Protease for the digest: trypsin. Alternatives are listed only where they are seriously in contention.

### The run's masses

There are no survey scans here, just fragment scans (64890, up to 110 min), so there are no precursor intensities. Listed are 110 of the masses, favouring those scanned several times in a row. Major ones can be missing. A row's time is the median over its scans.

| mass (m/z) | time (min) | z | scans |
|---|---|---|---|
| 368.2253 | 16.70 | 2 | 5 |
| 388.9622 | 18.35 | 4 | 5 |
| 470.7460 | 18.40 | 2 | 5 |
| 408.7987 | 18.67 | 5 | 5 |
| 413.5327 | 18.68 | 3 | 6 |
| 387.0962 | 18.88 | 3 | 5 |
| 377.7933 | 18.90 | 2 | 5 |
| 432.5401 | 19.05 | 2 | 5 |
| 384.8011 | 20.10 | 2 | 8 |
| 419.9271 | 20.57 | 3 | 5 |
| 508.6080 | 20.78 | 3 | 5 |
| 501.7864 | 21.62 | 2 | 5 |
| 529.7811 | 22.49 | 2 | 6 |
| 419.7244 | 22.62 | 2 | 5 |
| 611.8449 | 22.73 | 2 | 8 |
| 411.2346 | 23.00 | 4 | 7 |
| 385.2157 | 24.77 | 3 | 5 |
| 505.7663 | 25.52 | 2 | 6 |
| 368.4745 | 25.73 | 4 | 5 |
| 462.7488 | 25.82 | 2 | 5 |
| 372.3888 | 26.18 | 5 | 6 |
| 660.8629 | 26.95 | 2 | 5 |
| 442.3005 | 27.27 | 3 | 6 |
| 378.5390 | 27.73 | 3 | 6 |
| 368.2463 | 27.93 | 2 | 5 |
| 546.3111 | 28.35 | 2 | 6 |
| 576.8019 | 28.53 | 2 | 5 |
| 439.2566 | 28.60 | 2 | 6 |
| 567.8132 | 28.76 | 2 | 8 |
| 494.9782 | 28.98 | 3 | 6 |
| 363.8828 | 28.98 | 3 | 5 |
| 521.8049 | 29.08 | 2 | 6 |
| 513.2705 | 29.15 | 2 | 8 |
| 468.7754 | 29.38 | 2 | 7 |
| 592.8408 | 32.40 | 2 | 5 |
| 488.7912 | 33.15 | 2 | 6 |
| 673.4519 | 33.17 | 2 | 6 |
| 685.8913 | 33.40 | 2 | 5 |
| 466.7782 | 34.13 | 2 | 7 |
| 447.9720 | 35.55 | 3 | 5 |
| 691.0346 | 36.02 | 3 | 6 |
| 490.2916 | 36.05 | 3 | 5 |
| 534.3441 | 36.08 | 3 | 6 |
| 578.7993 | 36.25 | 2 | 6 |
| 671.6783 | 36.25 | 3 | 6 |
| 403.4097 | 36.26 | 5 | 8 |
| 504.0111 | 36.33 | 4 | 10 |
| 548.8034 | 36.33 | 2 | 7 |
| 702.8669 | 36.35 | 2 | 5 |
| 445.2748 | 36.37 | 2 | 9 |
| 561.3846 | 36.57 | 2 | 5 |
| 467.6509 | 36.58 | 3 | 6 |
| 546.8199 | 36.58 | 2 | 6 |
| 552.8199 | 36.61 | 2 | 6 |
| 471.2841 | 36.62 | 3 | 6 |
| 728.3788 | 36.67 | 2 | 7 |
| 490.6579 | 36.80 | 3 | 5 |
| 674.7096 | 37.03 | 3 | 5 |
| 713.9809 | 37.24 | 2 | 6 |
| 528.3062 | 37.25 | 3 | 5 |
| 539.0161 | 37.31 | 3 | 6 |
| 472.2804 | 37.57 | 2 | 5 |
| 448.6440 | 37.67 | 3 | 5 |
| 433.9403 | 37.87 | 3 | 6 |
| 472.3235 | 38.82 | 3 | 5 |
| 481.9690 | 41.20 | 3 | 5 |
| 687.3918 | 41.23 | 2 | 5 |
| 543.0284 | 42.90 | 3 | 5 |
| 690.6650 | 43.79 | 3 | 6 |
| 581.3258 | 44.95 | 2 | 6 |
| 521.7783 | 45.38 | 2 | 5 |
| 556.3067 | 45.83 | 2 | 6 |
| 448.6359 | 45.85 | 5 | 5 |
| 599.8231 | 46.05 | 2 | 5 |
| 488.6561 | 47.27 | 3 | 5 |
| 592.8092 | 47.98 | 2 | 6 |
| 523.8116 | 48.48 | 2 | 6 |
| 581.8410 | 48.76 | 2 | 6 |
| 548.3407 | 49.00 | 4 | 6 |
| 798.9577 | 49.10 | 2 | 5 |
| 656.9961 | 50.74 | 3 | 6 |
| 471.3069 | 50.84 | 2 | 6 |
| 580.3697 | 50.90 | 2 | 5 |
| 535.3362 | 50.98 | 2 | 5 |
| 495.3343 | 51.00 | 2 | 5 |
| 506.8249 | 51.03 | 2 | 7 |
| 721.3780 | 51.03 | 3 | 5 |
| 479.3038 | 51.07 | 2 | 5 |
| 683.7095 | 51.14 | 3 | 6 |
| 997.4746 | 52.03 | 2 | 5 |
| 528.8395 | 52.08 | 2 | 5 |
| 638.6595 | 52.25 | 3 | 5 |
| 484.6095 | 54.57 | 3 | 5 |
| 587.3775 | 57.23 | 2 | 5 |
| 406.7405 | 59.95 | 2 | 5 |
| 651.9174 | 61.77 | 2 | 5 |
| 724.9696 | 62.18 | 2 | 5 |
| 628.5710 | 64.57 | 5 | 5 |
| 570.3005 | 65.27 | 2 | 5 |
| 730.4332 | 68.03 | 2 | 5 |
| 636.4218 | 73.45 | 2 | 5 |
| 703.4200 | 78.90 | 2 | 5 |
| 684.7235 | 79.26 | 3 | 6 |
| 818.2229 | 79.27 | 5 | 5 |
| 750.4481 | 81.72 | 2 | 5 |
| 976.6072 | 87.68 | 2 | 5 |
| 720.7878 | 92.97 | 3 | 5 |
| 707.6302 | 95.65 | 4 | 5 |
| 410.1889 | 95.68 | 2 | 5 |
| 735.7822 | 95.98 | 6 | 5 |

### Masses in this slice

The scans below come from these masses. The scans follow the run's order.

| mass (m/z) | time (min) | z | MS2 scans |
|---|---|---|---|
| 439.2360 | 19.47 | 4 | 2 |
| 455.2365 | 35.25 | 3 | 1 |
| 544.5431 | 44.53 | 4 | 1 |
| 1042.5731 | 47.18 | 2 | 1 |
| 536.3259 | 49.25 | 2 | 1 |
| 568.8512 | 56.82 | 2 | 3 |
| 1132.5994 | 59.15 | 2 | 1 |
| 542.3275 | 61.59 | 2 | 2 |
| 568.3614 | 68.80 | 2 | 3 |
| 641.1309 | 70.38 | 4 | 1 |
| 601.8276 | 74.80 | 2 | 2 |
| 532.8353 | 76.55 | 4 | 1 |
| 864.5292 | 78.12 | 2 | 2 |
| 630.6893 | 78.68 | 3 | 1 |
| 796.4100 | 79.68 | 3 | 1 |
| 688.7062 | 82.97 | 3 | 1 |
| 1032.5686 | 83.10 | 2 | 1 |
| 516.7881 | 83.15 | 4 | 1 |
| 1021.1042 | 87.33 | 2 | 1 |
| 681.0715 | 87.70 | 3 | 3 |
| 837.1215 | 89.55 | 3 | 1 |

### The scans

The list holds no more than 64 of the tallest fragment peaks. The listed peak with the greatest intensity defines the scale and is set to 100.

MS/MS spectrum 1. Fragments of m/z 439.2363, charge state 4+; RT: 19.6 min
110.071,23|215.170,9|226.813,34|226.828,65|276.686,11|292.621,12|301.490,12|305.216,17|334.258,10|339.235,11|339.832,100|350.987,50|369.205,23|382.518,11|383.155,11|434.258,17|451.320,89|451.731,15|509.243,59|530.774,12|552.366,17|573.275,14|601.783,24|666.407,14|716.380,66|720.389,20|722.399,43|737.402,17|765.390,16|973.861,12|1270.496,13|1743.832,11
Match: [TMTpro]-EHGHHDAGGTK[TMTpro] (near certain, 99%)
Ion assignments:
110.07 → immonium H
276.69 → y2++
301.49 → b5+++
305.22 → whole tag
339.83 → b6+++
382.52 → b8+++
434.26 → b1+
451.32 → y1+
451.73 → b5++
509.24 → b6++
552.37 → y2+
573.28 → b8++
601.78 → b9++
666.41 → y4+
737.40 → a4+
765.39 → b4+

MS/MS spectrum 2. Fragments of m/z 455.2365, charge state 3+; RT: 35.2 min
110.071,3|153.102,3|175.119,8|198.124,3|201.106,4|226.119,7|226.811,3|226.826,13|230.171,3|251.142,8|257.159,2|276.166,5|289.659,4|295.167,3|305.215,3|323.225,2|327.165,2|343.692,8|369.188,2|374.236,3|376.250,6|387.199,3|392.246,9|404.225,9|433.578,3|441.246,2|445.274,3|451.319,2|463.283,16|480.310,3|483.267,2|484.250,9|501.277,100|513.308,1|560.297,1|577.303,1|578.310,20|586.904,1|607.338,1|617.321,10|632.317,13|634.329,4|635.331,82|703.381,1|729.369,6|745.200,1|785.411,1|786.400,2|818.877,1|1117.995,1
Match: [TMTpro]-SADGPMPQTR (near certain, 99%)
Ion assignments:
175.12 → y1+
198.12 → int(PQ-CO)
226.12 → int(PQ)
251.14 → y4++
276.17 → y2+
305.22 → whole tag
327.17 → int(PQT)
387.20 → y3-NH3+
392.25 → b1+
404.23 → y3+
445.27 → b2-H2O+
463.28 → b2+
483.27 → y4-H2O+
484.25 → y4-NH3+
501.28 → y4+
560.30 → b3-H2O+
578.31 → b3+
607.34 → a4+
617.32 → b4-H2O+
632.32 → y5+
635.33 → b4+
729.37 → y6+

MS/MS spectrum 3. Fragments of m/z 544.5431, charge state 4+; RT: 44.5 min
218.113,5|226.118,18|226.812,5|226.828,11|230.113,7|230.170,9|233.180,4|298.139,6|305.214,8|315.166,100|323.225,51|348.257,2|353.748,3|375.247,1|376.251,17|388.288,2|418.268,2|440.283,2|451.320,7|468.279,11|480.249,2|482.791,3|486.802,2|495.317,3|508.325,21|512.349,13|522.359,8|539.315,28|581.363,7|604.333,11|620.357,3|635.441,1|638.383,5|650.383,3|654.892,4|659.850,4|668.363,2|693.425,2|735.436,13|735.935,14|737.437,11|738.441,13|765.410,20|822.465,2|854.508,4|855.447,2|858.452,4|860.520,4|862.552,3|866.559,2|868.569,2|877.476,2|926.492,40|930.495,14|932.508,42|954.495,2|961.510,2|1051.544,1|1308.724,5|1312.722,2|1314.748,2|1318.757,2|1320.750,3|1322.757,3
Match: [TMTpro]-AYVDSQNEEEVRK[TMTpro] (very likely, 90%)
Ion assignments:
305.21 → whole tag
348.26 → a1+
353.75 → y3++
376.25 → b1+
418.27 → y4++
451.32 → y1+
482.79 → y5++
539.32 → b2+
604.33 → y7++
638.38 → b3+
659.85 → y8-NH3++
668.36 → y8++

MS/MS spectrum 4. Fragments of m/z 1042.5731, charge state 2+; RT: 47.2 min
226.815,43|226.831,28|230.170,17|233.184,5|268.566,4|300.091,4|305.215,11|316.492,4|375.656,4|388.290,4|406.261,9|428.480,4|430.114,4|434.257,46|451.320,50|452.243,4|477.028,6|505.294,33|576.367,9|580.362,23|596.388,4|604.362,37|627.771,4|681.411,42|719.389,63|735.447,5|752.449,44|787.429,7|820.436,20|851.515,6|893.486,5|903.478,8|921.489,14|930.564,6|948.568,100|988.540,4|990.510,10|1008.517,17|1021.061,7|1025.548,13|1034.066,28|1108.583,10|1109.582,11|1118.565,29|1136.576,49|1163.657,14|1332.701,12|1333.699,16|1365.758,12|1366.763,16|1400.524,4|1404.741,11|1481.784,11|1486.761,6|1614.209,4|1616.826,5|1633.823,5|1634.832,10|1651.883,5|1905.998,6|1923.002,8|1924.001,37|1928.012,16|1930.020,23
Match: [TMTpro]-EAVDTTSQPVATEK[TMTpro] (near certain, 99%)
Ion assignments:
305.22 → whole tag
406.26 → a1+
434.26 → b1+
451.32 → y1+
505.29 → b2+
576.37 → a3+
580.36 → y2+
604.36 → b3+
681.41 → y3+
719.39 → b4+
752.45 → y4+
820.44 → b5+
851.52 → y5+
893.49 → a6+
903.48 → b6-H2O+
921.49 → b6+
930.56 → y6-H2O+
948.57 → y6+
990.51 → b7-H2O+
1008.52 → b7+
1034.07 → precursor-NH3++
1108.58 → a8+
1109.58 → a8+ isotope
1118.57 → b8-H2O+
1136.58 → b8+
1163.66 → y8+
1332.70 → b10+
1333.70 → b10+ isotope
1365.76 → y10+
1366.76 → y10+ isotope
1486.76 → b12-H2O+
1633.82 → b13+

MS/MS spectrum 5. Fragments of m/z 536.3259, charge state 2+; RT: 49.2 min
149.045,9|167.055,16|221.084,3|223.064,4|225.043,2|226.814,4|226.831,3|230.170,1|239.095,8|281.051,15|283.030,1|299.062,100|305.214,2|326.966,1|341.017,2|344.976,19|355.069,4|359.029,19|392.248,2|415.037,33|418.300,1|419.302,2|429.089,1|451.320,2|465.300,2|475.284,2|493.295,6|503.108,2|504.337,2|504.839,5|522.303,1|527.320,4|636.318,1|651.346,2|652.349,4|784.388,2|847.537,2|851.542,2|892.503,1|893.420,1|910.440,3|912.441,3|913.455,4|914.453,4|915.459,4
Match: unassigned

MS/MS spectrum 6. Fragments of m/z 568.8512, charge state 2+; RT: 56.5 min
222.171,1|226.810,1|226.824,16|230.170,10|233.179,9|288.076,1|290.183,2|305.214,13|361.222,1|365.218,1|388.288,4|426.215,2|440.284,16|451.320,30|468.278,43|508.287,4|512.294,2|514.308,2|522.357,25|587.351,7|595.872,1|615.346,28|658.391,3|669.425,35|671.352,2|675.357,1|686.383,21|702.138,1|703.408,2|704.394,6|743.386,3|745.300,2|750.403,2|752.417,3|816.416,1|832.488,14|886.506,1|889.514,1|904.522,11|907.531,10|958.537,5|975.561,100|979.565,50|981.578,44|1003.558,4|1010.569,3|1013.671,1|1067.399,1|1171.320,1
Match: [Acetyl]-ITTRTAK[TMTpro] (toss-up, 40%)
Ion assignments:
305.21 → whole tag
451.32 → y1+
522.36 → y2+
587.35 → a5+
615.35 → b5+
658.39 → a6+
686.38 → b6+

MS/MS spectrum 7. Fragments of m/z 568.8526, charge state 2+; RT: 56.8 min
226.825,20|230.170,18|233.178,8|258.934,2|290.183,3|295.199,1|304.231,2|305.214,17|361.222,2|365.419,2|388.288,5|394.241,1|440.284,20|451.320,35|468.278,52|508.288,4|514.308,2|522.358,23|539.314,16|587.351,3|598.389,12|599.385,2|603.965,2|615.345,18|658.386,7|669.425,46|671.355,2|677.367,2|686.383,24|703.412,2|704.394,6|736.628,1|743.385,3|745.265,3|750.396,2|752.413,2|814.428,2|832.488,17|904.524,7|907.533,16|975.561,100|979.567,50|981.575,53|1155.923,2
Match: [Acetyl]-ITTRTAK[TMTpro] (long shot, 35%)
Ion assignments:
305.21 → whole tag
451.32 → y1+
522.36 → y2+
587.35 → a5+
615.35 → b5+
658.39 → a6+
686.38 → b6+

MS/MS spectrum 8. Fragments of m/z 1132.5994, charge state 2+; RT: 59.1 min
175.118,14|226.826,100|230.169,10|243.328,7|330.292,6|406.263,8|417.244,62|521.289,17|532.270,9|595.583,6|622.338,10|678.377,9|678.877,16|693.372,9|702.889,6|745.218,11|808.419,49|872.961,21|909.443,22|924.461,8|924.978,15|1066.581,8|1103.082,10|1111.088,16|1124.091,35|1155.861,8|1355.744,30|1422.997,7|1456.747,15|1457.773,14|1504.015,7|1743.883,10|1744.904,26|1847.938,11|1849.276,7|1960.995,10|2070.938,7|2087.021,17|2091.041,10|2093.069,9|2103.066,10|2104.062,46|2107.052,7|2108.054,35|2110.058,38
Match: [TMTpro]-TDTATDK[TMTpro]DYLDIER (near certain, 99%)
Ion assignments:
175.12 → y1+
406.26 → b1+
417.24 → y3+
521.29 → b2+
532.27 → y4+
622.34 → b3+
678.38 → y8++
693.37 → b4+
808.42 → y6+
909.44 → b6+
1124.09 → precursor-NH3++
1355.74 → y8+
1743.88 → y12+
1847.94 → b11+

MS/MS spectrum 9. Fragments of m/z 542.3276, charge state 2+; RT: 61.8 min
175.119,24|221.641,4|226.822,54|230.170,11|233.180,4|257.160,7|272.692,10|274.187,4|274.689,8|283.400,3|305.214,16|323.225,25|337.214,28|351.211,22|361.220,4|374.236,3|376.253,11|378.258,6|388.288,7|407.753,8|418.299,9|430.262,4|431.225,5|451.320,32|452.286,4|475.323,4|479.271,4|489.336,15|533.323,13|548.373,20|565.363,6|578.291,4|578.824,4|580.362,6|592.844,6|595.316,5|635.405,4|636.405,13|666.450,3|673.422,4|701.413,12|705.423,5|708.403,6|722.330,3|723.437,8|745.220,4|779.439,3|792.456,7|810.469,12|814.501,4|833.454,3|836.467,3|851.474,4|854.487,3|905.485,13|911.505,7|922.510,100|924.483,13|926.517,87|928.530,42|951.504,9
Match: [TMTpro]-ALFSSVR (near certain, 99%)
Ion assignments:
175.12 → y1+
257.16 → y2-NH3+
274.19 → y2+
305.21 → whole tag
361.22 → y3+
376.25 → b1+
431.23 → y4-NH3+
489.34 → b2+
533.32 → precursor-H2O++
578.29 → y5-NH3+
595.32 → y5+
636.41 → b3+
705.42 → b4-H2O+
708.40 → y6+
723.44 → b4+
792.46 → b5-H2O+
810.47 → b5+

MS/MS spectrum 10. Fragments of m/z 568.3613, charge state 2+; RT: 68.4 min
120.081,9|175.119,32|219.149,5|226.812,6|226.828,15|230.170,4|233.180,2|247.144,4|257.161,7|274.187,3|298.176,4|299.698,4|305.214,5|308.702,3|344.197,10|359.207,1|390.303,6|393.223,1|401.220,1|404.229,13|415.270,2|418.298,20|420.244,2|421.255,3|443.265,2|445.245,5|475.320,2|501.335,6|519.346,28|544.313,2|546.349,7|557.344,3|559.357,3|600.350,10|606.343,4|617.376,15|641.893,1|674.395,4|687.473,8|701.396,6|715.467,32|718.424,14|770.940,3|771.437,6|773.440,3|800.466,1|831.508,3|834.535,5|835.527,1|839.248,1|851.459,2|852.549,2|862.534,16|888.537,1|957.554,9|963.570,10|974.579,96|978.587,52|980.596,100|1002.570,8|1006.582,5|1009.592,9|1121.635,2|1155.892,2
Match: [TMTpro]-ITPVFVR (near certain, 98%)
Ion assignments:
120.08 → immonium F
175.12 → y1+
257.16 → y2-NH3+
274.19 → y2+
298.18 → int(TPV)
305.21 → whole tag
344.20 → int(PVF)
390.30 → a1+
404.23 → y3-NH3+
418.30 → b1+
421.26 → y3+
443.27 → int(PVFV)
445.25 → int(TPVF)
501.34 → b2-H2O+
519.35 → b2+
559.36 → precursor-H2O++
600.35 → y5-NH3+
617.38 → y5+
687.47 → a4+
701.40 → y6-NH3+
715.47 → b4+
718.42 → y6+
834.54 → a5+
862.53 → b5+

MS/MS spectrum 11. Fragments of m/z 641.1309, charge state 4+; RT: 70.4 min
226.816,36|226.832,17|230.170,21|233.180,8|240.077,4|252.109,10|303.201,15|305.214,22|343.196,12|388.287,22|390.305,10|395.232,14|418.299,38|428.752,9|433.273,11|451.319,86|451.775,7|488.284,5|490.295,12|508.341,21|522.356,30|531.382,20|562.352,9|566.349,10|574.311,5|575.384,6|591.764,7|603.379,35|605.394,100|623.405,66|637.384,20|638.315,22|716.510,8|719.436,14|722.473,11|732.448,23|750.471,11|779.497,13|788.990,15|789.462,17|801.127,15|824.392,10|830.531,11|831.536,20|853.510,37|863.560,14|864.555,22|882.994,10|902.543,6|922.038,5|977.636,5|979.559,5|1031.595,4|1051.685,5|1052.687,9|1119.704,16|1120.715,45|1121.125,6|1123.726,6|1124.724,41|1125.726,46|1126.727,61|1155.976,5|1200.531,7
Match: [TMTpro]-QGIWIEK[TMTpro]LEHNPGK[TMTpro] (near certain, 99%)
Ion assignments:
303.20 → y3++
305.21 → whole tag
428.75 → y5++
433.27 → b1+
451.32 → y1+
490.30 → b2+
508.34 → y2+
575.38 → a3+
603.38 → b3+
605.39 → y3+
719.44 → y4+
732.45 → b7++
788.99 → b8++
789.46 → b4+
853.51 → b9++
902.54 → b5+
922.04 → b10++

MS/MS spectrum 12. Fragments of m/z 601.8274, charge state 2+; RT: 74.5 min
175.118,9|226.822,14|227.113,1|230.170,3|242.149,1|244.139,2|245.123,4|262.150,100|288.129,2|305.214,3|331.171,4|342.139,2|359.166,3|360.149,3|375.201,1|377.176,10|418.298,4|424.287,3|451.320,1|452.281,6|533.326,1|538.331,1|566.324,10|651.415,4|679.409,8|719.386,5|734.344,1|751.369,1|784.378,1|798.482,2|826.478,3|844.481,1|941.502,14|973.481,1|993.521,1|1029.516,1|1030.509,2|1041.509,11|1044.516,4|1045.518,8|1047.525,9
Match: [TMTpro]-FNLFN[Deamidated]SR (near certain, 99%)
Ion assignments:
175.12 → y1+
244.14 → y2-H2O+
245.12 → y2-NH3+
262.15 → y2+
305.21 → whole tag
359.17 → y3-H2O+
360.15 → y3-NH3+
375.20 → int(NLF)
377.18 → y3+
424.29 → a1+
452.28 → b1+
538.33 → a2+
566.32 → b2+
651.42 → a3+
679.41 → b3+
734.34 → y6-NH3+
751.37 → y6+
798.48 → a4+
826.48 → b4+
941.50 → b5+

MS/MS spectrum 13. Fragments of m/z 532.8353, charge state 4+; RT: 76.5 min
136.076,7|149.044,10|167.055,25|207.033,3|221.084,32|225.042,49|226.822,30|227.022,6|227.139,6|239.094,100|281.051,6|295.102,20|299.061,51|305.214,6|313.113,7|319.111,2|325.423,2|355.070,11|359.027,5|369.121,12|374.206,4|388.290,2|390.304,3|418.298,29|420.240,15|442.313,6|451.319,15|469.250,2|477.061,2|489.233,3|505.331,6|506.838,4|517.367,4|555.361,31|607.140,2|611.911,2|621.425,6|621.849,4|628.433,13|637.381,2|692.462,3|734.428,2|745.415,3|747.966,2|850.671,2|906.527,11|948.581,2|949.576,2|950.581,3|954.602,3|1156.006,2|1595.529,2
Match: [TMTpro]-LPLYDLPEK[TMTpro]K[TMTpro] (near certain, 99%)
Ion assignments:
136.08 → immonium Y
305.21 → whole tag
374.21 → int(PLY)
390.30 → a1+
418.30 → b1+
442.31 → y2++
451.32 → y1+
489.23 → int(PLYD)
506.84 → y3++
555.36 → y4++
611.91 → y5++
628.43 → b3+
906.53 → b5+

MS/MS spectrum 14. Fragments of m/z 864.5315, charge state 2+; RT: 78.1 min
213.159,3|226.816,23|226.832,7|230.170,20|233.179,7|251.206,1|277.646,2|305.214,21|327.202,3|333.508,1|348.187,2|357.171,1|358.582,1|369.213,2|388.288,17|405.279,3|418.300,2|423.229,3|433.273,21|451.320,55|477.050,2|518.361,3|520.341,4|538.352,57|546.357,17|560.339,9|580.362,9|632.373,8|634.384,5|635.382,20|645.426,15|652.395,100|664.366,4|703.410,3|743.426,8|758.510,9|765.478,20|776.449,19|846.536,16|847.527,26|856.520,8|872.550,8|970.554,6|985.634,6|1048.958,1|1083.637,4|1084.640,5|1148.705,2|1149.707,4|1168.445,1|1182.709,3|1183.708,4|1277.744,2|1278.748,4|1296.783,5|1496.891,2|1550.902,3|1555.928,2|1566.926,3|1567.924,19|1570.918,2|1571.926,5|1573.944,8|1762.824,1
Match: [TMTpro]-QIVLNLYEK[TMTpro] (near certain, 99%)
Ion assignments:
305.21 → whole tag
327.20 → int(VLN)
405.28 → a1+
433.27 → b1+
451.32 → y1+
518.36 → a2+
546.36 → b2+
580.36 → y2+
645.43 → b3+
743.43 → y3+
758.51 → b4+
872.55 → b5+
970.55 → y5+
985.63 → b6+
1083.64 → y6+
1148.71 → b7+
1182.71 → y7+
1183.71 → y7+ isotope
1277.74 → b8+

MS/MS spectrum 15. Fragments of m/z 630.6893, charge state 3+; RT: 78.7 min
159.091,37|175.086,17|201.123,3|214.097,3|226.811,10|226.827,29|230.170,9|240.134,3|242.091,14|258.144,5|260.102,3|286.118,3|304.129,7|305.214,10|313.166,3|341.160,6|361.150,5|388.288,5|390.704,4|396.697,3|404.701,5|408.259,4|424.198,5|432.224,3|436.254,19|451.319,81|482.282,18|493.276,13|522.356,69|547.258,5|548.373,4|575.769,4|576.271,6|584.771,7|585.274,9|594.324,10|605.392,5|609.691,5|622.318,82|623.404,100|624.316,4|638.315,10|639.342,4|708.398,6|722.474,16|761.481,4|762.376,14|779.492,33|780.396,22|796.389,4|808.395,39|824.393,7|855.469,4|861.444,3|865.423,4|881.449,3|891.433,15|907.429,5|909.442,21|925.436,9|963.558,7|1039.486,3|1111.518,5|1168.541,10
Match: unknown

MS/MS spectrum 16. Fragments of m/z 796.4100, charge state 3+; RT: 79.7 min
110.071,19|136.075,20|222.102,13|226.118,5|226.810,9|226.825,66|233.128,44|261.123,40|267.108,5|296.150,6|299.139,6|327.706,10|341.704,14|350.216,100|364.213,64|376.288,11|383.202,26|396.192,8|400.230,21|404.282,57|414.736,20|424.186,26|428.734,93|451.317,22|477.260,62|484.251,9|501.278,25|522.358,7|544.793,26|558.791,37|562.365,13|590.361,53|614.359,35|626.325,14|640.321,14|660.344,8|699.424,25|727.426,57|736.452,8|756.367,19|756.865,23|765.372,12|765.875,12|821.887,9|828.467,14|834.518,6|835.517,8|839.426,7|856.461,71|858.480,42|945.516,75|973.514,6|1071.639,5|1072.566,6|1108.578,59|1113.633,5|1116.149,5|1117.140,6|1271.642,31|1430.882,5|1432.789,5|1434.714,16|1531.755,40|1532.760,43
Match: [TMTpro]-VWHEPYYYSMIITPQR (near certain, 99%)
Ion assignments:
110.07 → immonium H
136.08 → immonium Y
226.12 → int(PQ)
233.13 → int(PY-CO)
261.12 → int(PY)
267.11 → int(HE)
364.21 → b3++
376.29 → a1+
383.20 → y3-NH3+
400.23 → y3+
404.28 → b1+
424.19 → int(PYY)
428.73 → b4++
477.26 → b5++
484.25 → y4-NH3+
501.28 → y4+
558.79 → b6++
562.37 → a2+
590.36 → b2+
614.36 → y5+
640.32 → b7++
699.42 → a3+
727.43 → b3+
756.37 → b9-H2O++
756.87 → b9-H2O++ isotope
765.37 → b9++
765.88 → b9++ isotope
821.89 → b10-H2O++
828.47 → a4+
856.46 → b4+
858.48 → y7+
945.52 → y8+
1108.58 → y9+
1271.64 → y10+
1434.71 → y11+
1531.76 → y12+
1532.76 → y12+ isotope

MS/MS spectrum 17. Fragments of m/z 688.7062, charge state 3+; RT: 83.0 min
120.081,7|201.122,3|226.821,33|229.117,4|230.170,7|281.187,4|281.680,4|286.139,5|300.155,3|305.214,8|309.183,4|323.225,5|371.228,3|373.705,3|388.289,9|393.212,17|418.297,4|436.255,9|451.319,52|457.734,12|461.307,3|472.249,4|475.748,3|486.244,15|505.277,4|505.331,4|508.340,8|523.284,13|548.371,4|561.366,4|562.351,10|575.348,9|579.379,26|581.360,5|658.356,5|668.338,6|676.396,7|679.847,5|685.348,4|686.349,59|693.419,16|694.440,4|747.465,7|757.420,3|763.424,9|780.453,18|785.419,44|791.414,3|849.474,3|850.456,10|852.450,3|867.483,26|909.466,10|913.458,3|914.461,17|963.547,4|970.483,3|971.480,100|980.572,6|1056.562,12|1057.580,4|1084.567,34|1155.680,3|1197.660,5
Match: [TMTpro]-MSYVEGLLSSNQK[TMTpro] (very likely, 90%)
Ion assignments:
201.12 → int(LS)
229.12 → int(VE)
281.68 → y2-NH3++
286.14 → int(VEG)
300.16 → int(EGL)
305.21 → whole tag
371.23 → int(GLLS)
436.26 → b1+
451.32 → y1+
505.28 → b2-H2O+
523.28 → b2+
561.37 → y2-H2O+
562.35 → y2-NH3+
579.38 → y2+
658.36 → a3+
668.34 → b3-H2O+
676.40 → y3-NH3+
686.35 → b3+
693.42 → y3+
757.42 → a4+
763.42 → y4-NH3+
780.45 → y4+
785.42 → b4+
849.47 → y5-H2O+
850.46 → y5-NH3+
867.48 → y5+
914.46 → b5+
963.55 → y6-NH3+
971.48 → b6+
980.57 → y6+
1084.57 → b7+
1197.66 → b8+

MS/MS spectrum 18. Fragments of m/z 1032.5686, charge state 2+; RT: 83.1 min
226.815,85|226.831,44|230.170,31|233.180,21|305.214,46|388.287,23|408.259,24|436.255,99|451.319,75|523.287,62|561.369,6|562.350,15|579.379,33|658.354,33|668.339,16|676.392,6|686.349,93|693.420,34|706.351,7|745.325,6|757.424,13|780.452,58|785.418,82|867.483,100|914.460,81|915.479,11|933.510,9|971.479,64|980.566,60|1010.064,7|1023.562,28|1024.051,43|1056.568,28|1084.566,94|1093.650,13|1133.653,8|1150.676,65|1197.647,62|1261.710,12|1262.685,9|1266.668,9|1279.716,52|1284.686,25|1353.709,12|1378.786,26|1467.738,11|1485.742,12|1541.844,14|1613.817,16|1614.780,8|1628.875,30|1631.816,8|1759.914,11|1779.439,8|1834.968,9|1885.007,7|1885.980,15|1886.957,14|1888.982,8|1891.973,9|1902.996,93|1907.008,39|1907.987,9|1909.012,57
Same neutral mass as scan 17, in a different charge state and at about the same time. The peaks in common include that scan's b7+, b8+, y1+, y2+, y3+, y4+, y5+ and y6+.
Match: [TMTpro]-MSYVEGLLSSNQK[TMTpro] (near certain, 99%)
Ion assignments:
305.21 → whole tag
408.26 → a1+
436.26 → b1+
451.32 → y1+
523.29 → b2+
561.37 → y2-H2O+
562.35 → y2-NH3+
579.38 → y2+
658.35 → a3+
668.34 → b3-H2O+
676.39 → y3-NH3+
686.35 → b3+
693.42 → y3+
757.42 → a4+
780.45 → y4+
785.42 → b4+
867.48 → y5+
914.46 → b5+
971.48 → b6+
980.57 → y6+
1023.56 → precursor-H2O++
1024.05 → precursor-NH3++
1056.57 → a7+
1084.57 → b7+
1093.65 → y7+
1133.65 → y8-NH3+
1150.68 → y8+
1197.65 → b8+
1261.71 → y9-H2O+
1262.69 → y9-NH3+
1266.67 → b9-H2O+
1279.72 → y9+
1284.69 → b9+
1353.71 → b10-H2O+
1378.79 → y10+
1467.74 → b11-H2O+
1485.74 → b11+
1541.84 → y11+
1613.82 → b12+
1628.88 → y12+

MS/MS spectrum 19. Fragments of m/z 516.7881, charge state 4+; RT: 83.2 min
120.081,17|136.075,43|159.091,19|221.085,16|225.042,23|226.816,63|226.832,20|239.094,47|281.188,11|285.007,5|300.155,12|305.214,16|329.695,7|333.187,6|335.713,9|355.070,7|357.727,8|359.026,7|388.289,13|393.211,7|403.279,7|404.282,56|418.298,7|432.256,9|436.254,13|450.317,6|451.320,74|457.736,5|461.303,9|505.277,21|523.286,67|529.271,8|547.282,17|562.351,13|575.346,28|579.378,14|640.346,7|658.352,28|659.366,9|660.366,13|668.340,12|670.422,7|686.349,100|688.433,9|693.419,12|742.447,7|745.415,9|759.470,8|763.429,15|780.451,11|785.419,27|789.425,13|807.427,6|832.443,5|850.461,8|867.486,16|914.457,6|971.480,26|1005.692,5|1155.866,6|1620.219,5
The same neutral mass as scan 18, in a different charge state and at about the same time. Recurring here: scan 18's b4+, b5+, b6+, y1+, y2+, y3+, y4+ and y5+.
Match: [TMTpro]-MSYVEGLLSSNQK[TMTpro] (near certain, 99%)
Ion assignments:
136.08 → immonium Y
300.16 → int(EGL)
305.21 → whole tag
436.25 → b1+
451.32 → y1+
505.28 → b2-H2O+
523.29 → b2+
562.35 → y2-NH3+
579.38 → y2+
658.35 → a3+
668.34 → b3-H2O+
686.35 → b3+
693.42 → y3+
763.43 → y4-NH3+
780.45 → y4+
785.42 → b4+
850.46 → y5-NH3+
867.49 → y5+
914.46 → b5+
971.48 → b6+

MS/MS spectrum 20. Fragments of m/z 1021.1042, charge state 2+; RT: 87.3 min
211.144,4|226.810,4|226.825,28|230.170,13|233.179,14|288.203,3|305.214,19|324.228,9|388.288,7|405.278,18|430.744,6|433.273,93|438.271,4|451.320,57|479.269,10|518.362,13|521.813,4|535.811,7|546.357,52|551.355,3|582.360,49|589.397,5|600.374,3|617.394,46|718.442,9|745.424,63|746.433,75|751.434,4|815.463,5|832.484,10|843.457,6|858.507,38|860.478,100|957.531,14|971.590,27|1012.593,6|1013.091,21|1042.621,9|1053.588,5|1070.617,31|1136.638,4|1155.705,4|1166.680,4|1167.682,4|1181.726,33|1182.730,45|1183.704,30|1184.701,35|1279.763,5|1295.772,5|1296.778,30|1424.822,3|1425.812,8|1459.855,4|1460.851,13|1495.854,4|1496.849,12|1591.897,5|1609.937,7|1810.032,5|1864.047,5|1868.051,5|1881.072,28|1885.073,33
Match: [TMTpro]-QIAENPILLYMK[TMTpro] (near certain, 99%)
Ion assignments:
211.14 → int(PI)
305.21 → whole tag
324.23 → int(PIL)
405.28 → a1+
433.27 → b1+
438.27 → int(NPIL)
451.32 → y1+
518.36 → a2+
546.36 → b2+
582.36 → y2+
589.40 → a3+
600.37 → int(PILLY)
617.39 → b3+
718.44 → a4+
745.42 → y3+
746.43 → b4+
832.48 → a5+
843.46 → b5-NH3+
858.51 → y4+
860.48 → b5+
957.53 → b6+
971.59 → y5+
1012.59 → precursor-NH3++
1042.62 → a7+
1053.59 → b7-NH3+
1070.62 → b7+
1155.71 → a8+
1166.68 → b8-NH3+
1167.68 → b8-NH3+ isotope
1181.73 → y7+
1182.73 → y7+ isotope
1183.70 → b8+
1184.70 → b8+ isotope
1279.76 → b9-NH3+
1295.77 → y8+
1296.78 → b9+
1424.82 → y9+
1459.86 → b10+
1495.85 → y10+
1591.90 → y11-NH3+

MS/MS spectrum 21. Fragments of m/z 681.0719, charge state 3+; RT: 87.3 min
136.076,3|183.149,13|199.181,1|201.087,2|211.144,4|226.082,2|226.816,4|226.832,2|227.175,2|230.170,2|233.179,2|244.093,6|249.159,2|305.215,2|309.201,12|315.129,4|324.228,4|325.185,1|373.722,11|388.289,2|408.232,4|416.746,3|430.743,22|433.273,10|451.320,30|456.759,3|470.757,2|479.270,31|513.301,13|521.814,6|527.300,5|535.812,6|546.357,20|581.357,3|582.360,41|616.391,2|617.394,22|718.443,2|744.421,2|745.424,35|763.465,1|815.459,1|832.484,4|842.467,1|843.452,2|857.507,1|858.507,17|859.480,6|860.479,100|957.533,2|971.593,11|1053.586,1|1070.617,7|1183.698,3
Same neutral mass as scan 20, in a different charge state and at about the same time. Recurring here: scan 20's b6+, b7+, b8+, y1+, y2+, y3+, y4+ and y5+.
Match: [TMTpro]-QIAENPILLYMK[TMTpro] (near certain, 99%)
Ion assignments:
136.08 → immonium Y
183.15 → int(PI-CO)
199.18 → int(IL-CO)
201.09 → int(AE)
211.14 → int(PI)
226.08 → int(EN-H2O)
227.18 → int(IL)
244.09 → int(EN)
305.22 → whole tag
315.13 → int(AEN)
324.23 → int(PIL)
325.19 → int(NPI)
433.27 → b1+
451.32 → y1+
546.36 → b2+
582.36 → y2+
617.39 → b3+
745.42 → y3+
832.48 → a5+
842.47 → b5-H2O+
843.45 → b5-NH3+
858.51 → y4+
860.48 → b5+
957.53 → b6+
971.59 → y5+
1053.59 → b7-NH3+
1070.62 → b7+
1183.70 → b8+

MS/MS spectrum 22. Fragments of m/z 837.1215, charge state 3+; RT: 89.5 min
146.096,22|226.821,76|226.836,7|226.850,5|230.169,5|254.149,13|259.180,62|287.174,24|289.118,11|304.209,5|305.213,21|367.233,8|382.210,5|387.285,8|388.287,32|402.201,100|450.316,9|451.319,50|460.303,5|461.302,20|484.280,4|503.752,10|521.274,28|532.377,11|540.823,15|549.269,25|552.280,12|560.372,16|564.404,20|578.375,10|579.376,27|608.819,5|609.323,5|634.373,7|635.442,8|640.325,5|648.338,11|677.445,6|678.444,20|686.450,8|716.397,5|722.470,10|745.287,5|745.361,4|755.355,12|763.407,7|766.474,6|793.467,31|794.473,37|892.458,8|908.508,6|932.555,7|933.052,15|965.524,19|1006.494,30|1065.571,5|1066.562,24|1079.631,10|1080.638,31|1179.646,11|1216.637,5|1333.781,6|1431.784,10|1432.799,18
Match: [TMTpro]-SELEENPILEEAESALK[TMTpro] (very likely, 90%)
Ion assignments:
305.21 → whole tag
451.32 → y1+
564.40 → y2+
634.37 → b3+
635.44 → y3+
722.47 → y4+
763.41 → b4+
892.46 → b5+
1006.49 → b6+
1216.64 → b8+

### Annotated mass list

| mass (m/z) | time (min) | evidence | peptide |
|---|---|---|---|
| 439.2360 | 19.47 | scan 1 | [TMTpro]-EHGHHDAGGTK[TMTpro] |
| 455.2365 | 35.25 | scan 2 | [TMTpro]-SADGPMPQTR |
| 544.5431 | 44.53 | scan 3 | [TMTpro]-AYVDSQNEEEVRK[TMTpro] |
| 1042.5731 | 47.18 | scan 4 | [TMTpro]-EAVDTTSQPVATEK[TMTpro] |
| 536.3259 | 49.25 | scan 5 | no label |
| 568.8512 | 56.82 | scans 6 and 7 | [Acetyl]-ITTRTAK[TMTpro] (only a guess) |
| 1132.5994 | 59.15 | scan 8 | [TMTpro]-TDTATDK[TMTpro]DYLDIER |
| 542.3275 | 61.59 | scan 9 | [TMTpro]-ALFSSVR |
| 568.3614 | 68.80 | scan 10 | [TMTpro]-ITPVFVR |
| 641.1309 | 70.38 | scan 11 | [TMTpro]-QGIWIEK[TMTpro]LEHNPGK[TMTpro] |
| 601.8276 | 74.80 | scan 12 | [TMTpro]-FNLFN[Deamidated]SR |
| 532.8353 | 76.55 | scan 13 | [TMTpro]-LPLYDLPEK[TMTpro]K[TMTpro] |
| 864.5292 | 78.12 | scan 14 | [TMTpro]-QIVLNLYEK[TMTpro] |
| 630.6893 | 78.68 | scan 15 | no label |
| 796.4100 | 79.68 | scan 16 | [TMTpro]-VWHEPYYYSMIITPQR |
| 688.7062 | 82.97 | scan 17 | [TMTpro]-MSYVEGLLSSNQK[TMTpro] |
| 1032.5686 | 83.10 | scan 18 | [TMTpro]-MSYVEGLLSSNQK[TMTpro] |
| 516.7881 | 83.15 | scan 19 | [TMTpro]-MSYVEGLLSSNQK[TMTpro] |
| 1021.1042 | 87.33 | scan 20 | [TMTpro]-QIAENPILLYMK[TMTpro] |
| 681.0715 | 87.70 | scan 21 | [TMTpro]-QIAENPILLYMK[TMTpro] |
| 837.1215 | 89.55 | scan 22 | [TMTpro]-SELEENPILEEAESALK[TMTpro] |